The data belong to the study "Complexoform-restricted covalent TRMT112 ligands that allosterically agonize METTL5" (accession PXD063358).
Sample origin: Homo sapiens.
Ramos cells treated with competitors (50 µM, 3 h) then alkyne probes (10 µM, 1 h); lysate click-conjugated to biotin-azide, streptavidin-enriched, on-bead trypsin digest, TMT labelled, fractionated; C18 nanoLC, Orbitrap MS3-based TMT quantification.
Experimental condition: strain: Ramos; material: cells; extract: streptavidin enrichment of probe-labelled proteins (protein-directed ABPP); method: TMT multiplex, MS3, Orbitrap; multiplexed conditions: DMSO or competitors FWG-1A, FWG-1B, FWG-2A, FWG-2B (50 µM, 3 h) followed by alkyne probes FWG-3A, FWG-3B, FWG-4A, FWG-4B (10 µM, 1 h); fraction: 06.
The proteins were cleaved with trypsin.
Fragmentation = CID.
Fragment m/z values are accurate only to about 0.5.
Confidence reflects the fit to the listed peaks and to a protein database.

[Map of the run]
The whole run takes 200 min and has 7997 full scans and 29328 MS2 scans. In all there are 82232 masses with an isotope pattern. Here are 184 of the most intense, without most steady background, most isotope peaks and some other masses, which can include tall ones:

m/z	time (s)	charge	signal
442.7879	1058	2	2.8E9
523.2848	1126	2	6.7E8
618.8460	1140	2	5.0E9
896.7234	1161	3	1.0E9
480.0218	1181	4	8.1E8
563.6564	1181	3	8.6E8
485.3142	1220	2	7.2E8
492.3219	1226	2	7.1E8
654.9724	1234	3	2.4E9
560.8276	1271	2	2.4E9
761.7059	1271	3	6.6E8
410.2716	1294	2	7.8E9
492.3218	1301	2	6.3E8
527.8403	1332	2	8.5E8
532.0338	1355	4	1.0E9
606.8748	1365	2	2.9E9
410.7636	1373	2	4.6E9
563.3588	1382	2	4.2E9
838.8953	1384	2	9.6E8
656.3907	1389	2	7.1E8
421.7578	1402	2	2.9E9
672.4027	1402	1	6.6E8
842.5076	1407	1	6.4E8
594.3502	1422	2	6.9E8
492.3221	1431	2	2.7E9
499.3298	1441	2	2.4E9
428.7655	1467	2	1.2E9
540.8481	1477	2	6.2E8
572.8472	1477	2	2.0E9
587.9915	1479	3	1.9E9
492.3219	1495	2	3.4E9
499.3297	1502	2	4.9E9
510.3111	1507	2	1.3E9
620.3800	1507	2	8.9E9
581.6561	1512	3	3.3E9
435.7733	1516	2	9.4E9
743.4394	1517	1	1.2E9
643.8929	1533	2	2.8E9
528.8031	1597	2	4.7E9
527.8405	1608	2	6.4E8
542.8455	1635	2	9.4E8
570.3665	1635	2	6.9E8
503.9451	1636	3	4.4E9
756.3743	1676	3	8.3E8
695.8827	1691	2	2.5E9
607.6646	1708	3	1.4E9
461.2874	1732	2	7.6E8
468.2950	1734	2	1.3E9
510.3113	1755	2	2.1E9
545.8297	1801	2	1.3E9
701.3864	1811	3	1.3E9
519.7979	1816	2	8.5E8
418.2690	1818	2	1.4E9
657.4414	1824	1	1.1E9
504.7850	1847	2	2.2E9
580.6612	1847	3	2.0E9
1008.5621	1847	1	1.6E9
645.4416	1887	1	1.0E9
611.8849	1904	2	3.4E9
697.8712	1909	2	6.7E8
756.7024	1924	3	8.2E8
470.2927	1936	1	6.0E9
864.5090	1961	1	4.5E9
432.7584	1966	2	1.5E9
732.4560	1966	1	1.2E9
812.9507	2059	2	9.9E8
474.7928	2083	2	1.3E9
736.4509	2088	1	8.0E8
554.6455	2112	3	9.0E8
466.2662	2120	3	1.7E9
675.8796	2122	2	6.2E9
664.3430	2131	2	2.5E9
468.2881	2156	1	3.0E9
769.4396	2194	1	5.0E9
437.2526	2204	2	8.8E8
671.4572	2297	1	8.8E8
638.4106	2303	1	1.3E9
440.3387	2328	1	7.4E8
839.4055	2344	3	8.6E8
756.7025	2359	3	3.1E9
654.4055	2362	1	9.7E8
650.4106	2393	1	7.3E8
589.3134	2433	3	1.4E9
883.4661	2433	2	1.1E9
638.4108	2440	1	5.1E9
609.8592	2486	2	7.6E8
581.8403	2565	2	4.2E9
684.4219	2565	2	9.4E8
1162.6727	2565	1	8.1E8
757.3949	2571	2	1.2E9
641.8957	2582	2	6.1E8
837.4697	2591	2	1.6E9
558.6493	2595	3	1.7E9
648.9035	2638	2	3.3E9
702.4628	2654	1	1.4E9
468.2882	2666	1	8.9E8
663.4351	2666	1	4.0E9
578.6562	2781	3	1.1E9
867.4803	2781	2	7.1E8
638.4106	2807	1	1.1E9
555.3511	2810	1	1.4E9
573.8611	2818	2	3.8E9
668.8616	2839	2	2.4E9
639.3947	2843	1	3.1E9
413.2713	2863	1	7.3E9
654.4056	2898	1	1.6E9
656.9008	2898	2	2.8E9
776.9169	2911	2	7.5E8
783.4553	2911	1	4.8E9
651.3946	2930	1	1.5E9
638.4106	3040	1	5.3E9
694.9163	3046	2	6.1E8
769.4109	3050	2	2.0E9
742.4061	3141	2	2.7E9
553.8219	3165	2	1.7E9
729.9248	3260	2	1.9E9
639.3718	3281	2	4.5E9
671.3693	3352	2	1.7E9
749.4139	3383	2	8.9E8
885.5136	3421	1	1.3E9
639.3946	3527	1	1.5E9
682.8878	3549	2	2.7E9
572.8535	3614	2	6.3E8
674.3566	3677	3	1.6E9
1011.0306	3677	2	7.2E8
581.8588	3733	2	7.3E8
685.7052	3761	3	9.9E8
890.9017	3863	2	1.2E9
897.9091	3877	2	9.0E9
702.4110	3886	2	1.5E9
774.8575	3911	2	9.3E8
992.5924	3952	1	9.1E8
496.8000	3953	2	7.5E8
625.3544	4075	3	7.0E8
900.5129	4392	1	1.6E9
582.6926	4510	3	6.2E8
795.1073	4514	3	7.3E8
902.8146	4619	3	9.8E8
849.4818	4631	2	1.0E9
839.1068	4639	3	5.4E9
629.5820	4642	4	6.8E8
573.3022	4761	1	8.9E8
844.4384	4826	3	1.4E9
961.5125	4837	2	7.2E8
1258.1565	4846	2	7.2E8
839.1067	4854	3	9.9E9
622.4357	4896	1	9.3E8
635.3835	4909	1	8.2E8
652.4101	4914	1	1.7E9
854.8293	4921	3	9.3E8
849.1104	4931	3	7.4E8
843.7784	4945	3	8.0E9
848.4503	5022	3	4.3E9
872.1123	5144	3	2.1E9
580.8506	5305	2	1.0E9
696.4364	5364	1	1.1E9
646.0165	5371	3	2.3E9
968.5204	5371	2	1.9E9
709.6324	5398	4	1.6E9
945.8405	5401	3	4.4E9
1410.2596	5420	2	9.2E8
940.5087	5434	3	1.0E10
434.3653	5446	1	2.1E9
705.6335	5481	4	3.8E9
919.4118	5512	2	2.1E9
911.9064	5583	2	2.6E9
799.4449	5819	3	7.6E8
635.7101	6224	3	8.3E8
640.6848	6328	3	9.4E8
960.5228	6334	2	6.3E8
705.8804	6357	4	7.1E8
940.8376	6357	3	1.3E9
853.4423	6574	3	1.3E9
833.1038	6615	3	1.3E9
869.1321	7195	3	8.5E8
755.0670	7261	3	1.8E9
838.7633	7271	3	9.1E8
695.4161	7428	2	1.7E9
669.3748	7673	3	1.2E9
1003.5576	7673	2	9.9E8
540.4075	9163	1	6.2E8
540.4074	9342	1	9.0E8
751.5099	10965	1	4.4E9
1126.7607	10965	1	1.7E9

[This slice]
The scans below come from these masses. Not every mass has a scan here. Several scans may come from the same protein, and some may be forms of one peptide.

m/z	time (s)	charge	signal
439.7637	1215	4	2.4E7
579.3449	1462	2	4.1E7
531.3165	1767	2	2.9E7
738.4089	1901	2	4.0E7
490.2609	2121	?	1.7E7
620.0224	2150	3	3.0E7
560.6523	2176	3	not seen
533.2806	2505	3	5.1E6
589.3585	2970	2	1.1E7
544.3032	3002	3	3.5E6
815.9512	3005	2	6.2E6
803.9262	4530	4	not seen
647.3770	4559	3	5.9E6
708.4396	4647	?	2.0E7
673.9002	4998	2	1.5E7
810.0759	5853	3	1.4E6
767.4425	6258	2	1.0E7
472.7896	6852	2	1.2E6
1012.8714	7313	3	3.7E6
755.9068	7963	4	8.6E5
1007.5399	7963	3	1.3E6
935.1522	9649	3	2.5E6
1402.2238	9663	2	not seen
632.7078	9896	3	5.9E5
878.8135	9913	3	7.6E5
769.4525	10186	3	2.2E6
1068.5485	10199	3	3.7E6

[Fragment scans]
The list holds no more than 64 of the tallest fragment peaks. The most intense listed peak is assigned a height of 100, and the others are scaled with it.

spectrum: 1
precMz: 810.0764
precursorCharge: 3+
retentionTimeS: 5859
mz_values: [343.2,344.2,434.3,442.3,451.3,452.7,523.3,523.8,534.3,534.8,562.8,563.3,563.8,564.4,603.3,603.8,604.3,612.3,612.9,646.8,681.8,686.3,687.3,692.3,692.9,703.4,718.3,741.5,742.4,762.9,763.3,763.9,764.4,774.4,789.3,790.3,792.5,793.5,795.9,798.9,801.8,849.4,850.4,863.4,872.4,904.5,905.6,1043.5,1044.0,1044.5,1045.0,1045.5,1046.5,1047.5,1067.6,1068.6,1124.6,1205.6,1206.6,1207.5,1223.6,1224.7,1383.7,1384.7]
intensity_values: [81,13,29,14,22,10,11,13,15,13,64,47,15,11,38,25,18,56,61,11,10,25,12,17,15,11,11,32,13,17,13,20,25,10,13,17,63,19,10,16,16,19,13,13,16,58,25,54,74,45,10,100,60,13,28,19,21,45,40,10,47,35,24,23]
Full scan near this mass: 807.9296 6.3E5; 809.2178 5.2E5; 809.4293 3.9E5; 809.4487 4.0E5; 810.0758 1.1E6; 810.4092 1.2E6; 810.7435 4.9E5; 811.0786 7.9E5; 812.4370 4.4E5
Peak assignments:
343.2 y3
434.3 b1
442.3 y4
523.8 y9^2+
603.3 y10^2+
681.8 y12^2+
686.3 y6
687.3 y6 isotope
692.3 b9^2+
741.5 b4
742.4 b4 isotope
762.9 y13^2+
790.3 b11^2+
849.4 y7
850.4 y7 isotope
872.4 b12^2+
904.5 b5
905.6 b5 isotope
1044.0 b15^2+
1045.5 y9
1046.5 y9 isotope
1067.6 b6
1068.6 b6 isotope
1124.6 b7
1205.6 y10
1206.6 y10 isotope
1223.6 b8
1224.7 b8 isotope
1383.7 b9
1384.7 b9 isotope
Possible identities:
1. (+304.21)-EPPLYYGVC(+57.02)PVYEDVPAR: 0.99

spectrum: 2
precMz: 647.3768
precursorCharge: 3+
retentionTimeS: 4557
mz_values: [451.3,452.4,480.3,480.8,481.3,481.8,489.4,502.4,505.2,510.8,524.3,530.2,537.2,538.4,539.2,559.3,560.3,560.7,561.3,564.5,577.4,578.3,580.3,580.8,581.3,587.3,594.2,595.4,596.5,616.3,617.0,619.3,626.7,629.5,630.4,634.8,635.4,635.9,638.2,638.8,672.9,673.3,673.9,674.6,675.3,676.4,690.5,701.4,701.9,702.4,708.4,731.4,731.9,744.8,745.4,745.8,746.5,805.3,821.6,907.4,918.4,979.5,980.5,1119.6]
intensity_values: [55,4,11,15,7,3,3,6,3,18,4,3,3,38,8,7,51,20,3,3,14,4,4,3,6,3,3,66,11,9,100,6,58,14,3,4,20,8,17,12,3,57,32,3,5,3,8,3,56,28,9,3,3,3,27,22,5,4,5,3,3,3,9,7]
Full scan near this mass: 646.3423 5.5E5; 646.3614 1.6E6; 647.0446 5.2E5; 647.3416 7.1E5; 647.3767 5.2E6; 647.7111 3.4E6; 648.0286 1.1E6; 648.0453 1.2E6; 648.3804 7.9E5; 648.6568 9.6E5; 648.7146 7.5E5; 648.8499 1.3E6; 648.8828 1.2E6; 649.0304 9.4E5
Peak assignments:
451.3 y1
452.4 y1 isotope
510.8 b6^2+
538.4 y2
539.2 y2 isotope
560.3 b7^2+
577.4 y3-H2O
578.3 y3-H2O isotope
595.4 y3
596.5 y3 isotope
617.0 b8^2+
673.3 b9^2+
690.5 y4-H2O
701.9 b10^2+
708.4 y4
821.6 y5
907.4 b5
1119.6 b7
Possible identities:
1. (+304.21)-EESEQIVLIGSK(+304.21): 0.99

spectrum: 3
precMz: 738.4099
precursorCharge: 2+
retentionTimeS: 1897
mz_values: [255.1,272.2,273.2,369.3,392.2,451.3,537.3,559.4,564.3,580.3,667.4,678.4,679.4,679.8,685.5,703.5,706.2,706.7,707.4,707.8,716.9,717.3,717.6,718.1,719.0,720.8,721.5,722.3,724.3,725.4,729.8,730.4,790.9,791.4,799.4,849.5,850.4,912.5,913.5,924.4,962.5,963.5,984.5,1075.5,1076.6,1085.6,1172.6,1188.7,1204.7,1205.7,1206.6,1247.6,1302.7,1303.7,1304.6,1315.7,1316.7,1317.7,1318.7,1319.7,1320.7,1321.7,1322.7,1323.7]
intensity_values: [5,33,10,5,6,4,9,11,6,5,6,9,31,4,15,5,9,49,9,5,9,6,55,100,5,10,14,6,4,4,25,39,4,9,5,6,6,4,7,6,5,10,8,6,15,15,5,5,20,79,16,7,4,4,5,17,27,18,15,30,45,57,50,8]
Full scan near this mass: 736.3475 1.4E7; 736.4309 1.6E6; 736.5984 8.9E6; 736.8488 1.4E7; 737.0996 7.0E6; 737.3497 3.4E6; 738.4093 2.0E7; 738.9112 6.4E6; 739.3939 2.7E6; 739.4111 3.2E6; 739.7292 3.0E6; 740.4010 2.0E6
Peak assignments:
255.1 y2-NH3
272.2 y2
392.2 b1
564.3 b3
678.4 b4
707.4 a5
717.3 b5-H2O
724.3 y6-NH3
849.5 b6
912.5 y8
962.5 b7
1075.5 b8
1204.7 b9
Possible identities:
1. (+304.21)-STANGNLLEPR: 0.99

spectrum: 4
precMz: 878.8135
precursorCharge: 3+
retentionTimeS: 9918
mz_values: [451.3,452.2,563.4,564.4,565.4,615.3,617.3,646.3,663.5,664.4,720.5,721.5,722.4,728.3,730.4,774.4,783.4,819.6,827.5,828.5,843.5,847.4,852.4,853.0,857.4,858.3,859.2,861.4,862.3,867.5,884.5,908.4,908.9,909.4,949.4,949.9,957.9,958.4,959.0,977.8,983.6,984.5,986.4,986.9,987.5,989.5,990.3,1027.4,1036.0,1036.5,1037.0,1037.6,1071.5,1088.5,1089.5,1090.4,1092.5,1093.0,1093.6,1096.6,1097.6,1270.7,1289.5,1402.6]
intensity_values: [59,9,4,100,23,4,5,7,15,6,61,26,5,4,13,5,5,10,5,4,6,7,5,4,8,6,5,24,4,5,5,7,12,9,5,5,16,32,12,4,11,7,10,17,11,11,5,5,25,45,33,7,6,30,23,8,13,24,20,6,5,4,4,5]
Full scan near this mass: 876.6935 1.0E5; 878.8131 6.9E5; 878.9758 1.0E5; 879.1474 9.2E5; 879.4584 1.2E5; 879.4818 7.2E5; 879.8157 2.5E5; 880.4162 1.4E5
Peak assignments:
451.3 y1
452.2 y1 isotope
564.4 y2
565.4 y2 isotope
646.3 b6
663.5 y3
664.4 y3 isotope
720.5 y4
721.5 y4 isotope
730.4 y11^2+
819.6 y5
857.4 b8-NH3
908.9 b17^2+
958.4 b18^2+
986.4 b19^2+
989.5 b9
990.3 b9 isotope
1036.5 b20^2+
1071.5 b10-NH3
1088.5 b10
1089.5 b10 isotope
1093.0 b21^2+
Possible identities:
1. NFNAAQDLDVSLLEGDLVGVIK(+304.21): 0.90

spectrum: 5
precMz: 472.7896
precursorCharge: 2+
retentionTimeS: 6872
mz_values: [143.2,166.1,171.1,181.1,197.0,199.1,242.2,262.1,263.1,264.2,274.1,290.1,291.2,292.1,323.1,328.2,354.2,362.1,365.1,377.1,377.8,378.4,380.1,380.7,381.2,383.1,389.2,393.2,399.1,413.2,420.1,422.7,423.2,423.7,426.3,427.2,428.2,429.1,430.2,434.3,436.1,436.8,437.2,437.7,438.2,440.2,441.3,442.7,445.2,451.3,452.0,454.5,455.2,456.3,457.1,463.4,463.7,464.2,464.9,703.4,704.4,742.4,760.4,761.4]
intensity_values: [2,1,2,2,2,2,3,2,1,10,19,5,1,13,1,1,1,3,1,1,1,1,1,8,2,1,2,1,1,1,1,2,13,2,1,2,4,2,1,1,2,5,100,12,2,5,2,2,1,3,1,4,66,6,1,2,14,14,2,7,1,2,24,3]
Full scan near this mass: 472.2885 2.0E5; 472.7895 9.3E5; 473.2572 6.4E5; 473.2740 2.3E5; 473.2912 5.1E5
Peak assignments: no assignments
Possible identities: none found

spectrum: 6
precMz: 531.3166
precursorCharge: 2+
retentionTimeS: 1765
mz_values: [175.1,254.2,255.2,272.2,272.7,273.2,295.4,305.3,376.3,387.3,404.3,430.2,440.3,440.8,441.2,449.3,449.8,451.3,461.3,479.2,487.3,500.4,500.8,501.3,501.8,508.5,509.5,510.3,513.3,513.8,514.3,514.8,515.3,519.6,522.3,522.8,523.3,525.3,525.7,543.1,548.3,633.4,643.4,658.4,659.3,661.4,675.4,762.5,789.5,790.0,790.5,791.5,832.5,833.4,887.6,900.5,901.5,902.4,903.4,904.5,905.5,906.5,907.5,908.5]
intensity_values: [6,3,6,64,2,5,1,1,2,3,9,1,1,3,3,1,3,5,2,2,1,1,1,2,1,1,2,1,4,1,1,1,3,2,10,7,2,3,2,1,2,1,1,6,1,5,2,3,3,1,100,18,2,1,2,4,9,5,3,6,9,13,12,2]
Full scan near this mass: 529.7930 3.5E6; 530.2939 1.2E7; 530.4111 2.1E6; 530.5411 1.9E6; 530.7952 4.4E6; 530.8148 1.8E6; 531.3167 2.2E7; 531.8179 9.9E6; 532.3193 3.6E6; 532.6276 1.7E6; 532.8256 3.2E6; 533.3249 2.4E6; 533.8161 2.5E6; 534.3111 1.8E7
Peak assignments:
175.1 y1
254.2 y2-H2O
255.2 y2-NH3
272.2 y2
404.3 b1
522.3 precursor-H2O^2+
658.4 y6
659.3 y6 isotope
661.4 b4
762.5 a5
790.5 b5
791.5 b5 isotope
Possible identities:
1. (+304.21)-VGSLEPR: 0.95

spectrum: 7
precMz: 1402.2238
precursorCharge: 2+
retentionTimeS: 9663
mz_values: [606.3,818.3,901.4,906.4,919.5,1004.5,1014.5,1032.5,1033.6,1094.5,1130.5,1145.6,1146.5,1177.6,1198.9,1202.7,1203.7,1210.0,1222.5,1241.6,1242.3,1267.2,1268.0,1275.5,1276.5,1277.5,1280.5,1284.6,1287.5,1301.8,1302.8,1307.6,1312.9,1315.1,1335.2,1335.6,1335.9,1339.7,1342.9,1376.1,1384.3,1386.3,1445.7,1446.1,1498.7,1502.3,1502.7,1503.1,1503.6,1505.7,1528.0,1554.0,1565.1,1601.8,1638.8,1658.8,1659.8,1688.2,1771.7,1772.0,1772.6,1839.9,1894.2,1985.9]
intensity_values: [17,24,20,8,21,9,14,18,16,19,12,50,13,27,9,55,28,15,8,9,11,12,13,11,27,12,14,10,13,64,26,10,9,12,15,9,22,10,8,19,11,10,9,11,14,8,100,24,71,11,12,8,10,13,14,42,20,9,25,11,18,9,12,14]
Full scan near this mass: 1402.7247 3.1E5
Peak assignments:
606.3 b3
818.3 b5
901.4 b6-H2O
919.5 b6
1004.5 a7
1014.5 b7-H2O
1032.5 b7
1145.6 b8
1146.5 b8 isotope
1202.7 b9
1203.7 b9 isotope
1276.5 y11
1277.5 y11 isotope
1301.8 b10
1302.8 b10 isotope
1502.7 y13
1601.8 y14
1658.8 y15
1659.8 y15 isotope
1771.7 y16
1985.9 y18
Possible identities:
1. (+304.21)-EGDVITIIGVPEPGWFEGELEGR: 0.90

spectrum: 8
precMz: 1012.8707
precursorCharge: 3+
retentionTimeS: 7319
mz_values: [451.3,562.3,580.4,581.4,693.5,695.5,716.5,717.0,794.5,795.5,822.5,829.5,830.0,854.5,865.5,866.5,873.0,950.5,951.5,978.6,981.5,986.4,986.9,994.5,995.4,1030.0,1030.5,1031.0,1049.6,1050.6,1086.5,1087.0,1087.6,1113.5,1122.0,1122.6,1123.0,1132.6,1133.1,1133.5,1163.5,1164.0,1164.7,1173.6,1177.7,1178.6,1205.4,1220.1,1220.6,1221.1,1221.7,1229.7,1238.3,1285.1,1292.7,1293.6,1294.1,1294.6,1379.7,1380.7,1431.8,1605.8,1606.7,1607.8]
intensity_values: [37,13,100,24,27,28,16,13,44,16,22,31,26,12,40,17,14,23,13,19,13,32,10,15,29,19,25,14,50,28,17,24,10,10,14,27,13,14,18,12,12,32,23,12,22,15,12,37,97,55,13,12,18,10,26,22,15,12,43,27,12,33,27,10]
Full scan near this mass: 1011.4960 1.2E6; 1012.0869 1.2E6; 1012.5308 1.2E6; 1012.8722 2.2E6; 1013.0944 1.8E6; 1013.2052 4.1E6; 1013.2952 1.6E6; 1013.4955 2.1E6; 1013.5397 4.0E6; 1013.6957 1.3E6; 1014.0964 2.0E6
Peak assignments:
451.3 y1
562.3 b2
580.4 y2
581.4 y2 isotope
693.5 y3
716.5 y10^2+
794.5 y4
795.5 y4 isotope
822.5 b4
829.5 y12^2+
865.5 y5
866.5 y5 isotope
873.0 y13^2+
950.5 b5
951.5 b5 isotope
978.6 y6
994.5 y15^2+
1030.5 b15^2+
1049.6 b6
1050.6 b6 isotope
1087.0 b16^2+
1122.6 b17^2+
1163.5 b18-H2O^2+
1164.7 y18^2+
1177.7 b7
1178.6 b7 isotope
1220.1 b19-H2O^2+
1238.3 y19^2+
1292.7 b8
1379.7 b9
1380.7 b9 isotope
1431.8 y10
1605.8 b11
1606.7 b11 isotope
Possible identities:
1. (+304.21)-EQM(+15.99)IQVQDSPEPDQLLATLEK(+304.21): 0.99

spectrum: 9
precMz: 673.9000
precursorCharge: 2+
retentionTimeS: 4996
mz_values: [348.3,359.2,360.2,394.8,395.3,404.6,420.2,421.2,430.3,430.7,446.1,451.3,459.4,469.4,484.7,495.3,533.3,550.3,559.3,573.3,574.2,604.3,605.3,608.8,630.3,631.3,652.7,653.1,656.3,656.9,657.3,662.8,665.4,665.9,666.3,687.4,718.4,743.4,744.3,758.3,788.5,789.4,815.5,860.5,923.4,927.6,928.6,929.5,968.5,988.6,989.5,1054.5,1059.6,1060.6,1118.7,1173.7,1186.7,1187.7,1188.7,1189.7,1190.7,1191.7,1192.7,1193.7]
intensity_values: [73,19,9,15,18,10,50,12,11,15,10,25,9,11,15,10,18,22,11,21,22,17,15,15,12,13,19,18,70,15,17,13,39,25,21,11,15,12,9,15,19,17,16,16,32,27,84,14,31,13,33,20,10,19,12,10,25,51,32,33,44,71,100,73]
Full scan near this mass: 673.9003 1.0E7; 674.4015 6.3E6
Peak assignments:
359.2 y3
420.2 b1
421.2 b1 isotope
533.3 b2
559.3 y5
604.3 b3
630.3 y6
743.4 y7
788.5 b5
927.6 y9
988.6 b7
1059.6 b8
Possible identities:
1. (+304.21)-DLALAAEALR: 0.90

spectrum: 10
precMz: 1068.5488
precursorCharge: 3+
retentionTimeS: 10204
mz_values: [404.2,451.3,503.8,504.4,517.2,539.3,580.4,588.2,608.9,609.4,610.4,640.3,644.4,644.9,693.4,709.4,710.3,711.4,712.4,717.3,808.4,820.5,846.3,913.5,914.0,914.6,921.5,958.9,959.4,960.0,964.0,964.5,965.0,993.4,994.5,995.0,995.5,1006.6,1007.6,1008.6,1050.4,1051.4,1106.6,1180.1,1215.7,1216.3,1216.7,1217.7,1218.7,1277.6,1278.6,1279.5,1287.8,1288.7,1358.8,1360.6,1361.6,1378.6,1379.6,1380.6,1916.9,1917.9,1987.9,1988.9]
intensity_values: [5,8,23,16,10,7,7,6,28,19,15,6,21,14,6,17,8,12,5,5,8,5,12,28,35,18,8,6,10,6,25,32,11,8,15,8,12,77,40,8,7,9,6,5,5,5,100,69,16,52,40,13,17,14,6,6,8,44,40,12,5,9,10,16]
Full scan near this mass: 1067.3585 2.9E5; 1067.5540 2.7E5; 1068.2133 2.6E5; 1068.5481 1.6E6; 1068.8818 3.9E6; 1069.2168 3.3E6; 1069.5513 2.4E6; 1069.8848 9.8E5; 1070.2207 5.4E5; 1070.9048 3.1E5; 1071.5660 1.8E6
Peak assignments:
404.2 b3
451.3 y1
503.8 y6^2+
517.2 b4
580.4 y2
588.2 b5
608.9 y8^2+
644.4 y9^2+
709.4 y3
710.3 y3 isotope
717.3 b6
808.4 y4
846.3 b7
914.0 y14^2+
959.4 b17^2+
964.5 y15^2+
993.4 b8
994.5 b18^2+
1006.6 y6
1007.6 y6 isotope
1050.4 b9
1106.6 y18^2+
1180.1 y19^2+
1216.7 y8
1217.7 y8 isotope
1277.6 b11
1278.6 b11 isotope
1287.8 y9
1288.7 y9 isotope
1358.8 y10
1360.6 b12-H2O
1361.6 b12-NH3
1378.6 b12
1379.6 b12 isotope
1916.9 b17
1987.9 b18
Possible identities:
1. (+42.01)-M(+15.99)DVLAEEFGNLTPEQLAAPIPTVEEK(+304.21): 0.99

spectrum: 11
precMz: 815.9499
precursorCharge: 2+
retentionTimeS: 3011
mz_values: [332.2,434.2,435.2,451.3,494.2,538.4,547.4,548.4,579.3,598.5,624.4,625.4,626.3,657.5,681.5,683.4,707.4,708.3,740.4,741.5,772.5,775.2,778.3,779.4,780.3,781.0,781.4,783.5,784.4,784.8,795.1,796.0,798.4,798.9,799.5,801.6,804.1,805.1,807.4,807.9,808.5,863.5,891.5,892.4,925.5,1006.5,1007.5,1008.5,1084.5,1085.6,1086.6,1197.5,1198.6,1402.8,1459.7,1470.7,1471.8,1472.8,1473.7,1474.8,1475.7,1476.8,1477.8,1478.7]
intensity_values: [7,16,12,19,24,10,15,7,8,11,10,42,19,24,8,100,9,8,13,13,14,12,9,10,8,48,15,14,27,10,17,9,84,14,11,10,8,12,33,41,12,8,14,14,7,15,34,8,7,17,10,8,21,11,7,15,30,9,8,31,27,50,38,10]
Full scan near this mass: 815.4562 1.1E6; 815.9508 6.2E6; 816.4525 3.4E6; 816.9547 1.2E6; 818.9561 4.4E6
Peak assignments:
434.2 b1
451.3 y1
538.4 y2
547.4 b2
548.4 b2 isotope
625.4 y3
626.3 y3 isotope
707.4 b3
740.4 y4
778.3 b4
807.4 precursor-H2O^2+
807.9 precursor-NH3^2+
863.5 a5
891.5 b5
1006.5 b6
1084.5 y7
1197.5 y8
Possible identities:
1. (+304.21)-EIC(+57.02)ALDSSK(+304.21): 0.90

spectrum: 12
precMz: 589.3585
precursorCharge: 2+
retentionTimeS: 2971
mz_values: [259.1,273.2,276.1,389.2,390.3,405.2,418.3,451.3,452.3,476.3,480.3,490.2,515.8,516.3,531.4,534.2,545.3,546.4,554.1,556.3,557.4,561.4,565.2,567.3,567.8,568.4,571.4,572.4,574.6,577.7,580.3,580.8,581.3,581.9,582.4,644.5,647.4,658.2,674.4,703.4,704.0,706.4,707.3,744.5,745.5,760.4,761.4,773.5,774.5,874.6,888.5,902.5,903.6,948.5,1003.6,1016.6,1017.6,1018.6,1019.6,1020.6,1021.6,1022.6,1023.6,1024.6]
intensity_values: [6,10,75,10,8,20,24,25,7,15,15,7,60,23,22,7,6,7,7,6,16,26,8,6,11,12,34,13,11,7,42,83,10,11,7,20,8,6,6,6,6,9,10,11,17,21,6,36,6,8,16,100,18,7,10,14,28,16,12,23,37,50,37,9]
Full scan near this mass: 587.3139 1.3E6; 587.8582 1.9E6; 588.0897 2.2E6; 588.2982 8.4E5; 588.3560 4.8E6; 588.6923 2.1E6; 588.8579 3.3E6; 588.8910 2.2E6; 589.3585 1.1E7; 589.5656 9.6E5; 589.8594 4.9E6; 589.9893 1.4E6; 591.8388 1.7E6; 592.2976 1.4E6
Peak assignments:
259.1 y2-NH3
276.1 y2
405.2 y3
418.3 b1
531.4 b2
534.2 y4
580.3 precursor-H2O^2+
644.5 b3
647.4 y5
760.4 y6
761.4 y6 isotope
773.5 b4
774.5 b4 isotope
874.6 a5
902.5 b5
903.6 b5 isotope
1003.6 b6
Possible identities:
1. (+304.21)-LIIEETR: 0.98

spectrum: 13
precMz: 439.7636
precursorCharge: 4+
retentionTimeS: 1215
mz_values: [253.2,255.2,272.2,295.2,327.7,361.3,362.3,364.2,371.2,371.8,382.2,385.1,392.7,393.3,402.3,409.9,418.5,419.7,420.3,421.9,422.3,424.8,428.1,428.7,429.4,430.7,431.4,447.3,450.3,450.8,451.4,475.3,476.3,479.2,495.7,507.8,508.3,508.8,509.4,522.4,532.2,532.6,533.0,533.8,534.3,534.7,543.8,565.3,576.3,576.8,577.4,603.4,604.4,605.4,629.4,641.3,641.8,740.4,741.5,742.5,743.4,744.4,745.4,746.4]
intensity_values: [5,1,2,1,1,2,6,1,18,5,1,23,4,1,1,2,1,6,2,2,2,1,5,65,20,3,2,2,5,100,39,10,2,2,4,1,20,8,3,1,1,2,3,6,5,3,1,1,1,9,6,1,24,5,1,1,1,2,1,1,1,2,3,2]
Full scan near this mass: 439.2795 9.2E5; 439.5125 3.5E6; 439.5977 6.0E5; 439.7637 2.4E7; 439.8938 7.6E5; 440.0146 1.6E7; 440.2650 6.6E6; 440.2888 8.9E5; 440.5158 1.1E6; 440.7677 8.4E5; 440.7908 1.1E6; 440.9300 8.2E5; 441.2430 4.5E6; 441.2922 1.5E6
Peak assignments:
362.3 b1
371.2 b4^2+
385.1 y7^3+
428.7 b5^2+
450.8 y5^2+
475.3 b2
476.3 b2 isotope
508.3 y6^2+
576.8 y7^2+
604.4 b3
605.4 b3 isotope
Possible identities:
1. (+304.21)-GIEHDPVK(+304.21)PR: 0.99

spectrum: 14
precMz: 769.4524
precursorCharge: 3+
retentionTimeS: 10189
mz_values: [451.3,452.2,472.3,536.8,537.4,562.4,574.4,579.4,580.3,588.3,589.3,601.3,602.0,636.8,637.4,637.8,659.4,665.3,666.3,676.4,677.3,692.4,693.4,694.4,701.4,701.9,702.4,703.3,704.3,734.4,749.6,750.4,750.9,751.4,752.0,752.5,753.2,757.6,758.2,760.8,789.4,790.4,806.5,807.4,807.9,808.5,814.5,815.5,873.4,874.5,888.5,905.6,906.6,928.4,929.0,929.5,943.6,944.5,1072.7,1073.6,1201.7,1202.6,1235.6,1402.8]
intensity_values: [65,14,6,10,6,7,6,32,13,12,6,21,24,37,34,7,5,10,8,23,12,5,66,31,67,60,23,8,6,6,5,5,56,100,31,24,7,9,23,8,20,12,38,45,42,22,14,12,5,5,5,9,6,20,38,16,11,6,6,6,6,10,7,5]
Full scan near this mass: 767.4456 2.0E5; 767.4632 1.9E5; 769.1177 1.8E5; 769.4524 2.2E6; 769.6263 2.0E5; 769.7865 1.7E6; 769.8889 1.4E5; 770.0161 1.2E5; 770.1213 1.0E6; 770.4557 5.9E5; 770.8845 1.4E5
Peak assignments:
451.3 y1
452.2 y1 isotope
536.8 b7^2+
562.4 y2-NH3
579.4 y2
580.3 y2 isotope
588.3 b3
589.3 b3 isotope
601.3 b8^2+
636.8 b9^2+
676.4 y3-NH3
677.3 y3-NH3 isotope
692.4 b10-H2O^2+
693.4 y3
694.4 y3 isotope
701.4 b10^2+
751.4 b11^2+
789.4 y4-NH3
790.4 y4-NH3 isotope
806.5 y4
807.4 b12^2+
814.5 b5
888.5 y5-NH3
905.6 y5
906.6 y5 isotope
929.0 b14^2+
943.6 b6
944.5 b6 isotope
1072.7 b7
1201.7 b8
Possible identities:
1. (+304.21)-LVALLEEEAEVINQK(+304.21): 0.99

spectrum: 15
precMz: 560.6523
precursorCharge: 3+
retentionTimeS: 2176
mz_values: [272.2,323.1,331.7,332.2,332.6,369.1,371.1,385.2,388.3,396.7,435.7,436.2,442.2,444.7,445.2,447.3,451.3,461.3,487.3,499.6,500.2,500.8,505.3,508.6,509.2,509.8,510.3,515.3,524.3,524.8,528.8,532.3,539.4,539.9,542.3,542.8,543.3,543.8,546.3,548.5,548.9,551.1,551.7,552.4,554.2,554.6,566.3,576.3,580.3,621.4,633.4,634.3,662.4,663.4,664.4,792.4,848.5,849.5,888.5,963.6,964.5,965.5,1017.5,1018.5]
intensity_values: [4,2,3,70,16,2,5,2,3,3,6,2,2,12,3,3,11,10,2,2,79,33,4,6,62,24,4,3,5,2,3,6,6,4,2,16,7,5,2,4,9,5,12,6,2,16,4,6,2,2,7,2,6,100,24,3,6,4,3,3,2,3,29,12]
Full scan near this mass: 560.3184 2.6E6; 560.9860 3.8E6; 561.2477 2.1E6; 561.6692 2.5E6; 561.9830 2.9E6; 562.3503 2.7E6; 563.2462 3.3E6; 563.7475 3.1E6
Peak assignments:
332.2 y3^2+
444.7 b7^2+
447.3 y5^2+
451.3 y1
487.3 b2-H2O
500.2 b8-H2O^2+
505.3 b2
509.2 b8^2+
524.3 y7^2+
548.9 b9-H2O^2+
554.6 precursor-H2O^3+
566.3 y2
576.3 b3
633.4 b4
634.3 b4 isotope
663.4 y3
664.4 y3 isotope
792.4 y4
888.5 b7
1017.5 b8
1018.5 b8 isotope
Possible identities:
1. (+304.21)-SLAGPGTEPDK(+304.21): 0.99

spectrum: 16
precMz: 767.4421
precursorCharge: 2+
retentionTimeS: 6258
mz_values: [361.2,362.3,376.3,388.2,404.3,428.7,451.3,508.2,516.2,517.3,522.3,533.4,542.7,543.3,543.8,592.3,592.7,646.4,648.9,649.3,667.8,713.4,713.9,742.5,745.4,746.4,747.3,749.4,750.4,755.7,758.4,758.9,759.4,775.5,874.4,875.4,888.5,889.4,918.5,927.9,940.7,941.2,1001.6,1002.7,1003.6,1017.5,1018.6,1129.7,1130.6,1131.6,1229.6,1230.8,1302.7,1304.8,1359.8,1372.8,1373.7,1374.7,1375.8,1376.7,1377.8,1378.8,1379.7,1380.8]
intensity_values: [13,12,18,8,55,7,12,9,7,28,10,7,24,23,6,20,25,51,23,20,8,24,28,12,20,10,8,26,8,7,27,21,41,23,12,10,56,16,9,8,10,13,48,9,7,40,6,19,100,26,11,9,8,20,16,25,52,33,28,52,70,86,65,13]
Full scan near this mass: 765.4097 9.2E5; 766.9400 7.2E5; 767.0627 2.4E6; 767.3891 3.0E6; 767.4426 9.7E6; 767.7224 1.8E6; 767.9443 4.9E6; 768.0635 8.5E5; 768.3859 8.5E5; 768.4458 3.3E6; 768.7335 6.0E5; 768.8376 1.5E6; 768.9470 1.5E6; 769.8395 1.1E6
Peak assignments:
376.3 a1
388.2 y3-NH3
404.3 b1
516.2 y4-NH3
517.3 b2
533.4 y4
646.4 b3 or y5
759.4 y6
775.5 b4
888.5 y7
889.4 y7 isotope
1001.6 b6
1002.7 b6 isotope
1017.5 y8
1018.6 y8 isotope
1129.7 b7
1130.6 y9
1131.6 y9 isotope
1359.8 b9
Possible identities:
1. (+304.21)-VIEELLQTER: 0.99

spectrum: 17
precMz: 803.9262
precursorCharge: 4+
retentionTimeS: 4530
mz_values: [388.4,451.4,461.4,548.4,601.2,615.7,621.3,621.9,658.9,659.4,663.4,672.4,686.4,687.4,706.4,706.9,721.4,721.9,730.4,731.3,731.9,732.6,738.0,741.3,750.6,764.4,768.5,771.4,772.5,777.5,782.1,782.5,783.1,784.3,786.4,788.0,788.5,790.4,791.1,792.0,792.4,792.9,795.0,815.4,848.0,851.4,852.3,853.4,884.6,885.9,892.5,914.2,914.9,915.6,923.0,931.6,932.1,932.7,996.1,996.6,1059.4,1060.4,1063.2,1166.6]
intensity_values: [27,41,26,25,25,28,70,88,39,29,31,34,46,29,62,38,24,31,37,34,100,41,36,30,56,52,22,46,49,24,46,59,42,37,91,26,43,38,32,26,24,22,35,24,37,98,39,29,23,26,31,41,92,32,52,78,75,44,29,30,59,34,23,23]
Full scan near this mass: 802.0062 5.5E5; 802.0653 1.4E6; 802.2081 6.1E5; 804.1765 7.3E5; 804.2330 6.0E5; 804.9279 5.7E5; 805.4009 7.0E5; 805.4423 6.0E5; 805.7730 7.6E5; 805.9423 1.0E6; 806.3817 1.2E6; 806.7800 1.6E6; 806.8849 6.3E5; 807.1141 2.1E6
Peak assignments:
461.4 b2
548.4 y5
663.4 y6
672.4 b4
764.4 y7
771.4 b5
848.0 y21^3+
851.4 y8
852.3 y8 isotope
884.6 b6
885.9 y22^3+
892.5 y14^2+
931.6 b12^2+
1166.6 y11
Possible identities:
1. (+304.21)-GVPNVISEDTLK(+304.21)GQDSLSTDTGQSR: 0.99

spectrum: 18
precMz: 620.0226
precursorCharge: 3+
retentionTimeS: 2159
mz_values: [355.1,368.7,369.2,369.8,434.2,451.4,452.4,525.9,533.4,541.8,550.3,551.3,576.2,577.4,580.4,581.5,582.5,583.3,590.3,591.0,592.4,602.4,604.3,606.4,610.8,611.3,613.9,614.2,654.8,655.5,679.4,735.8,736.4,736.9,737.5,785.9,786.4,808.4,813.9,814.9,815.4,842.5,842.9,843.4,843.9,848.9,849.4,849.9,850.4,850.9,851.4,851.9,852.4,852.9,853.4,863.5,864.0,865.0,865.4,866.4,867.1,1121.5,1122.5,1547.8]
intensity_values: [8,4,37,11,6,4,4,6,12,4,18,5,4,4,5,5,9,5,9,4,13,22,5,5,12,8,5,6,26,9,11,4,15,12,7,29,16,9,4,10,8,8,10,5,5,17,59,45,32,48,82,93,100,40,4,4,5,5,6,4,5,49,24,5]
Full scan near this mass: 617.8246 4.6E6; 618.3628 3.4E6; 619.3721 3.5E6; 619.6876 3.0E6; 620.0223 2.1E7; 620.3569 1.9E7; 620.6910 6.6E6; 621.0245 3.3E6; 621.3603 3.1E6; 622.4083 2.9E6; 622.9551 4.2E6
Peak assignments:
369.2 y3-H2O or b1^2+
525.9 b4^2+
533.4 y4-NH3
550.3 y4
551.3 y4 isotope
590.3 b5^2+
614.2 precursor-H2O^3+
654.8 b6^2+
679.4 y5
736.4 b7^2+
785.9 b8^2+
808.4 y6
842.9 b9^2+
1121.5 y9
1122.5 y9 isotope
Possible identities:
1. (+304.21)-K(+304.21)PSEEEYVIR: 0.99

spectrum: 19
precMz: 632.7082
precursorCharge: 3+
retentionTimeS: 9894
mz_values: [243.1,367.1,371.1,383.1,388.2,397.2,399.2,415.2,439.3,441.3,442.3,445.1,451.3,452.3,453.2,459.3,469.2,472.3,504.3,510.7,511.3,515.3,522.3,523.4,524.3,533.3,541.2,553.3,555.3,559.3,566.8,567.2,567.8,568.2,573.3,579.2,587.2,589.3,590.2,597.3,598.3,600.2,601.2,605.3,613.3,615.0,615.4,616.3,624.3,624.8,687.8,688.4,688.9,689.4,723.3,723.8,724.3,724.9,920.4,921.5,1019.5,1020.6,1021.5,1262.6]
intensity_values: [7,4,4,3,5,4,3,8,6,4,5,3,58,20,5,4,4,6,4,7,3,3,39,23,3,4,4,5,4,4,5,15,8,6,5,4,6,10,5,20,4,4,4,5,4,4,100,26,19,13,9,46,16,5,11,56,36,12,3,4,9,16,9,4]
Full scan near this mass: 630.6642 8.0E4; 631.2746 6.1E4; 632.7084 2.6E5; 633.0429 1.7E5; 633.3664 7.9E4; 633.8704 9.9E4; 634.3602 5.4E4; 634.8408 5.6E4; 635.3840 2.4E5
Peak assignments: no assignments
Possible identities: none found

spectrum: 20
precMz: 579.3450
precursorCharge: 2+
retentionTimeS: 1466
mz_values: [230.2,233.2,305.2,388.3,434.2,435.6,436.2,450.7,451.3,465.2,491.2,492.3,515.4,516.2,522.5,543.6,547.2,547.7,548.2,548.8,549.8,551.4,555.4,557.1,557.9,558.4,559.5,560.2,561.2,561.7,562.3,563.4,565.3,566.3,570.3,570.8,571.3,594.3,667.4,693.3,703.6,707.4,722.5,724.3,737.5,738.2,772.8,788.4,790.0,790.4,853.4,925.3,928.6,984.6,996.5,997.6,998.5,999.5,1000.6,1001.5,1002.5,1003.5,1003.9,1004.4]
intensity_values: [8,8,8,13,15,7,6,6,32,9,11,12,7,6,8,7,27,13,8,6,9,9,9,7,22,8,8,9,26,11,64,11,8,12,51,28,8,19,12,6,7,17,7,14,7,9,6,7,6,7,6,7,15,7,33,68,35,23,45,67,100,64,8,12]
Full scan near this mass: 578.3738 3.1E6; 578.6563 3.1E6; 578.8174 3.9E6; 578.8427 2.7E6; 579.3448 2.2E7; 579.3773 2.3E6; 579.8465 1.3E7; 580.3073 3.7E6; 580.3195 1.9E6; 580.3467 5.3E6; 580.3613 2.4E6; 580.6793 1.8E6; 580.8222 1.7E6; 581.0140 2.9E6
Peak assignments:
434.2 b1
465.2 y4-NH3
547.2 b2
570.3 precursor-H2O^2+
594.3 y5-NH3
707.4 y6-NH3
724.3 y6
Possible identities:
1. (+304.21)-ELEIPPR: 0.70
2. other: 0.30

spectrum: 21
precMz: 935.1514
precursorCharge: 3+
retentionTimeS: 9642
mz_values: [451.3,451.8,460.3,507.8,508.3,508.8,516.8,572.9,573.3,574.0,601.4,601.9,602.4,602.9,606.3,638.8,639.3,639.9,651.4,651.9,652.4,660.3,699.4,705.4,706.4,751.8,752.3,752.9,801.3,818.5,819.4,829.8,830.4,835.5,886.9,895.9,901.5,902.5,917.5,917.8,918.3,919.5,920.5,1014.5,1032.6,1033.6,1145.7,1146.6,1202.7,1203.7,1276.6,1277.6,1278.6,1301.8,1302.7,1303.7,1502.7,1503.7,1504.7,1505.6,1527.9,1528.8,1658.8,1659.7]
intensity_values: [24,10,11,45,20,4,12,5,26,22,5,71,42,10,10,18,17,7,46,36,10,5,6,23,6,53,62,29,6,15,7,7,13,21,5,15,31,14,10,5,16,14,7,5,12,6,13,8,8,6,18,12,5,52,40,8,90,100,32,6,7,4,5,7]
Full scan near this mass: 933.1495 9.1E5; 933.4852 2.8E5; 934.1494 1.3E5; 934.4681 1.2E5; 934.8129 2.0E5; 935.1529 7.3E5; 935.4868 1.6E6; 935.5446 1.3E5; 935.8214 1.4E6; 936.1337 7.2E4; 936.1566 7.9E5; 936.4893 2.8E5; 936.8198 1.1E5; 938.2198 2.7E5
The same neutral mass as scan 7, in a different charge state and at about the same time. Shared peaks include that scan's b5, b7, b8, b9, b10, y11, y13 and y15.
Peak assignments:
516.8 b7^2+
573.3 b8^2+
601.9 b9^2+
606.3 b3
638.8 y11^2+
651.4 b10^2+
660.3 y6
705.4 b4
706.4 b4 isotope
752.3 y13^2+
801.3 y14^2+
818.5 b5
819.4 b5 isotope
830.4 y15^2+
886.9 y16^2+
901.5 b6-H2O
902.5 b6-H2O isotope
1014.5 b7-H2O
1032.6 b7
1033.6 b7 isotope
1145.7 b8
1146.6 b8 isotope
1202.7 b9
1203.7 b9 isotope
1276.6 y11
1277.6 y11 isotope
1301.8 b10
1302.7 b10 isotope
1502.7 y13
1503.7 y13 isotope
1527.9 b12
1528.8 b12 isotope
1658.8 y15
Possible identities:
1. (+304.21)-EGDVITIIGVPEPGWFEGELEGR: 0.99

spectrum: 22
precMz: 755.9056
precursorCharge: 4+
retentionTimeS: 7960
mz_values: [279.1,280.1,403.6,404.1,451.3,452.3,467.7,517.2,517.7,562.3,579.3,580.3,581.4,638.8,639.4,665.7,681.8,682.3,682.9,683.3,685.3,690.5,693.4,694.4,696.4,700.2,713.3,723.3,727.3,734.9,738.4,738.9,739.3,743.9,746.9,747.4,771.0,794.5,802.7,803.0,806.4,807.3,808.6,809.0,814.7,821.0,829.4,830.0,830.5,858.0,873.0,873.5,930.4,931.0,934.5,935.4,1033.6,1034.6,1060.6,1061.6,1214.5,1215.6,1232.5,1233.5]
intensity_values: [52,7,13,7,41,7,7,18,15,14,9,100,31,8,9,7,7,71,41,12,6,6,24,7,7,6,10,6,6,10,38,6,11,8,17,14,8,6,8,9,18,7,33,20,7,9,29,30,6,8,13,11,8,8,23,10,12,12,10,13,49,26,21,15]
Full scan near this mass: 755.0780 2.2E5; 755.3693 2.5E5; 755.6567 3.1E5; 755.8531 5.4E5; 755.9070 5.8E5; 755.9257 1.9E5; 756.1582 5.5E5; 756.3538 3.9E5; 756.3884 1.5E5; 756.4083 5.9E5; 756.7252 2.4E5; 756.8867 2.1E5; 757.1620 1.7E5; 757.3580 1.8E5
Compared with scan 8, the neutral mass is about 16.00 Da lighter. Recurring here: scan 8's b2, y1, y2, y3, y4, y12^2+ and y13^2+. Shifted by that mass: that scan's b4 to 806.4, b5 to 934.5, b6 to 1033.6.
Peak assignments:
451.3 y1
452.3 y1 isotope
467.7 b5^2+
562.3 b2
580.3 y2
581.4 y2 isotope
638.8 b8^2+
682.3 b9^2+
693.4 y3
694.4 y3 isotope
794.5 y4
806.4 b4
807.3 b4 isotope
830.0 y12^2+
873.0 y13^2+
930.4 y14^2+
934.5 b5
935.4 b5 isotope
1033.6 b6
Possible identities:
1. (+304.21)-EQMIQVQDSPEPDQLLATLEK(+304.21): 0.99

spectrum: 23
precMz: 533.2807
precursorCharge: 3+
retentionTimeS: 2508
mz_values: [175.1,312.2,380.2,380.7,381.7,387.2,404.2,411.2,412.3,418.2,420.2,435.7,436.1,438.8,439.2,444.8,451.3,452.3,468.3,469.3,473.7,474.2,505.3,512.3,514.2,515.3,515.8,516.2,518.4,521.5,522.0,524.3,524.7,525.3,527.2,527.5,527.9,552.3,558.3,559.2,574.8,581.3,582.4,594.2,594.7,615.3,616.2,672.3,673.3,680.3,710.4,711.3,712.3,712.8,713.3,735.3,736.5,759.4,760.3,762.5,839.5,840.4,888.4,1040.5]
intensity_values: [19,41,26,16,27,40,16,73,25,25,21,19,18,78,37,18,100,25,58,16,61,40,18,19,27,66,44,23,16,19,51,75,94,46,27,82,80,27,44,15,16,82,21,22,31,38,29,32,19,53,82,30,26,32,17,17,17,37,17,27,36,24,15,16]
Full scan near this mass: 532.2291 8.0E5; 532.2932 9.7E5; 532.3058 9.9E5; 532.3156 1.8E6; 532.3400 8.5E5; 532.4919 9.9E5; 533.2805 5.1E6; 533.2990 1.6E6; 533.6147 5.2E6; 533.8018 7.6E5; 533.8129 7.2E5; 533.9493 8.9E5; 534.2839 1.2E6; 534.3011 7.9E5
Peak assignments:
175.1 y1
312.2 y2
380.2 y6^2+
411.2 y3
412.3 y3 isotope
435.7 y7-H2O^2+
444.8 y7^2+
468.3 b1
469.3 b1 isotope
527.5 precursor-H2O^3+
558.3 y4
559.2 y4 isotope
581.3 b2
582.4 b2 isotope
594.7 b7^2+
672.3 y5
710.4 b3
711.3 b3 isotope
712.8 b9^2+
759.4 y6
760.3 y6 isotope
839.5 b4
840.4 b4 isotope
888.4 y7
1040.5 b6
Possible identities:
1. (+304.21)-YLEESNFVHR: 0.99

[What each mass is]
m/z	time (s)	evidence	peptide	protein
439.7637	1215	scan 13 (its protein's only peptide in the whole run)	(+304.21)-GIEHDPVK(+304.21)PR	POLH (rests on one peptide)
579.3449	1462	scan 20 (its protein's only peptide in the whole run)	(+304.21)-ELEIPPR (uncertain)	LAD1, if the peptide is right (rests on one peptide)
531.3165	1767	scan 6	(+304.21)-VGSLEPR	SYCE1
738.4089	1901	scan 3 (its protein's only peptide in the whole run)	(+304.21)-STANGNLLEPR	POM121 (or a close relative) (rests on one peptide)
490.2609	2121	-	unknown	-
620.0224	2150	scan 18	(+304.21)-K(+304.21)PSEEEYVIR	ARHGEF6
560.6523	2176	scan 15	(+304.21)-SLAGPGTEPDK(+304.21)	DNMBP
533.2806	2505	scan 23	(+304.21)-YLEESNFVHR	SYK
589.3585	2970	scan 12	(+304.21)-LIIEETR	ARHGEF6
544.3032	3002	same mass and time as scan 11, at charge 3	(+304.21)-EIC(+57.02)ALDSSK(+304.21)	SYCE1
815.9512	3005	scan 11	(+304.21)-EIC(+57.02)ALDSSK(+304.21)	SYCE1
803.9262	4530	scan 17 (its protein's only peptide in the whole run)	(+304.21)-GVPNVISEDTLK(+304.21)GQDSLSTDTGQSR	FHIP2A (rests on one peptide)
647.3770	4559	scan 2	(+304.21)-EESEQIVLIGSK(+304.21)	SYK
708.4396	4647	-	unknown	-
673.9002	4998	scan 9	(+304.21)-DLALAAEALR	GTPBP3
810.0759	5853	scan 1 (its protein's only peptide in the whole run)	(+304.21)-EPPLYYGVC(+57.02)PVYEDVPAR	ANKLE2 (rests on one peptide)
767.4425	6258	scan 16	(+304.21)-VIEELLQTER	DNMBP
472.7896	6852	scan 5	unknown	-
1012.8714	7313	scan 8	(+304.21)-EQM(+15.99)IQVQDSPEPDQLLATLEK(+304.21)	PPP6R1
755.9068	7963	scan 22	(+304.21)-EQMIQVQDSPEPDQLLATLEK(+304.21)	PPP6R1
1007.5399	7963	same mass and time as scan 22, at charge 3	(+304.21)-EQMIQVQDSPEPDQLLATLEK(+304.21)	PPP6R1
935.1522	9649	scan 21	(+304.21)-EGDVITIIGVPEPGWFEGELEGR	DNMBP
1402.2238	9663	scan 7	(+304.21)-EGDVITIIGVPEPGWFEGELEGR	DNMBP
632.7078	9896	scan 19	unknown	-
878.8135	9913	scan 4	NFNAAQDLDVSLLEGDLVGVIK(+304.21)	DNMBP
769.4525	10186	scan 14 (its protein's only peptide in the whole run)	(+304.21)-LVALLEEEAEVINQK(+304.21)	BCL2L12 (rests on one peptide)
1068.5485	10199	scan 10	(+42.01)-M(+15.99)DVLAEEFGNLTPEQLAAPIPTVEEK(+304.21)	POLR3B

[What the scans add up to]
- Scans 2 and 23: 2 peptides of Tyrosine-protein kinase SYK (SYK, P43405). These scans cover residues 176-187 and 484-493 of its 635 residues.
- Scans 4, 7, 15, 16 and 21: 4 peptides of Dynamin-binding protein (DNMBP, Q6XZF7). These scans cover residues 168-190, 562-572, 788-797 and 1295-1316 of its 1577 residues.
- Scans 6 and 11: 2 peptides of Synaptonemal complex central element protein 1 (SYCE1, Q8N0S2). These scans cover residues 46-52 and 184-192 of its 351 residues.
- Scans 12 and 18: 2 peptides of Rho guanine nucleotide exchange factor 6 (ARHGEF6, Q15052). These scans cover residues 638-647 and 696-702 of its 776 residues.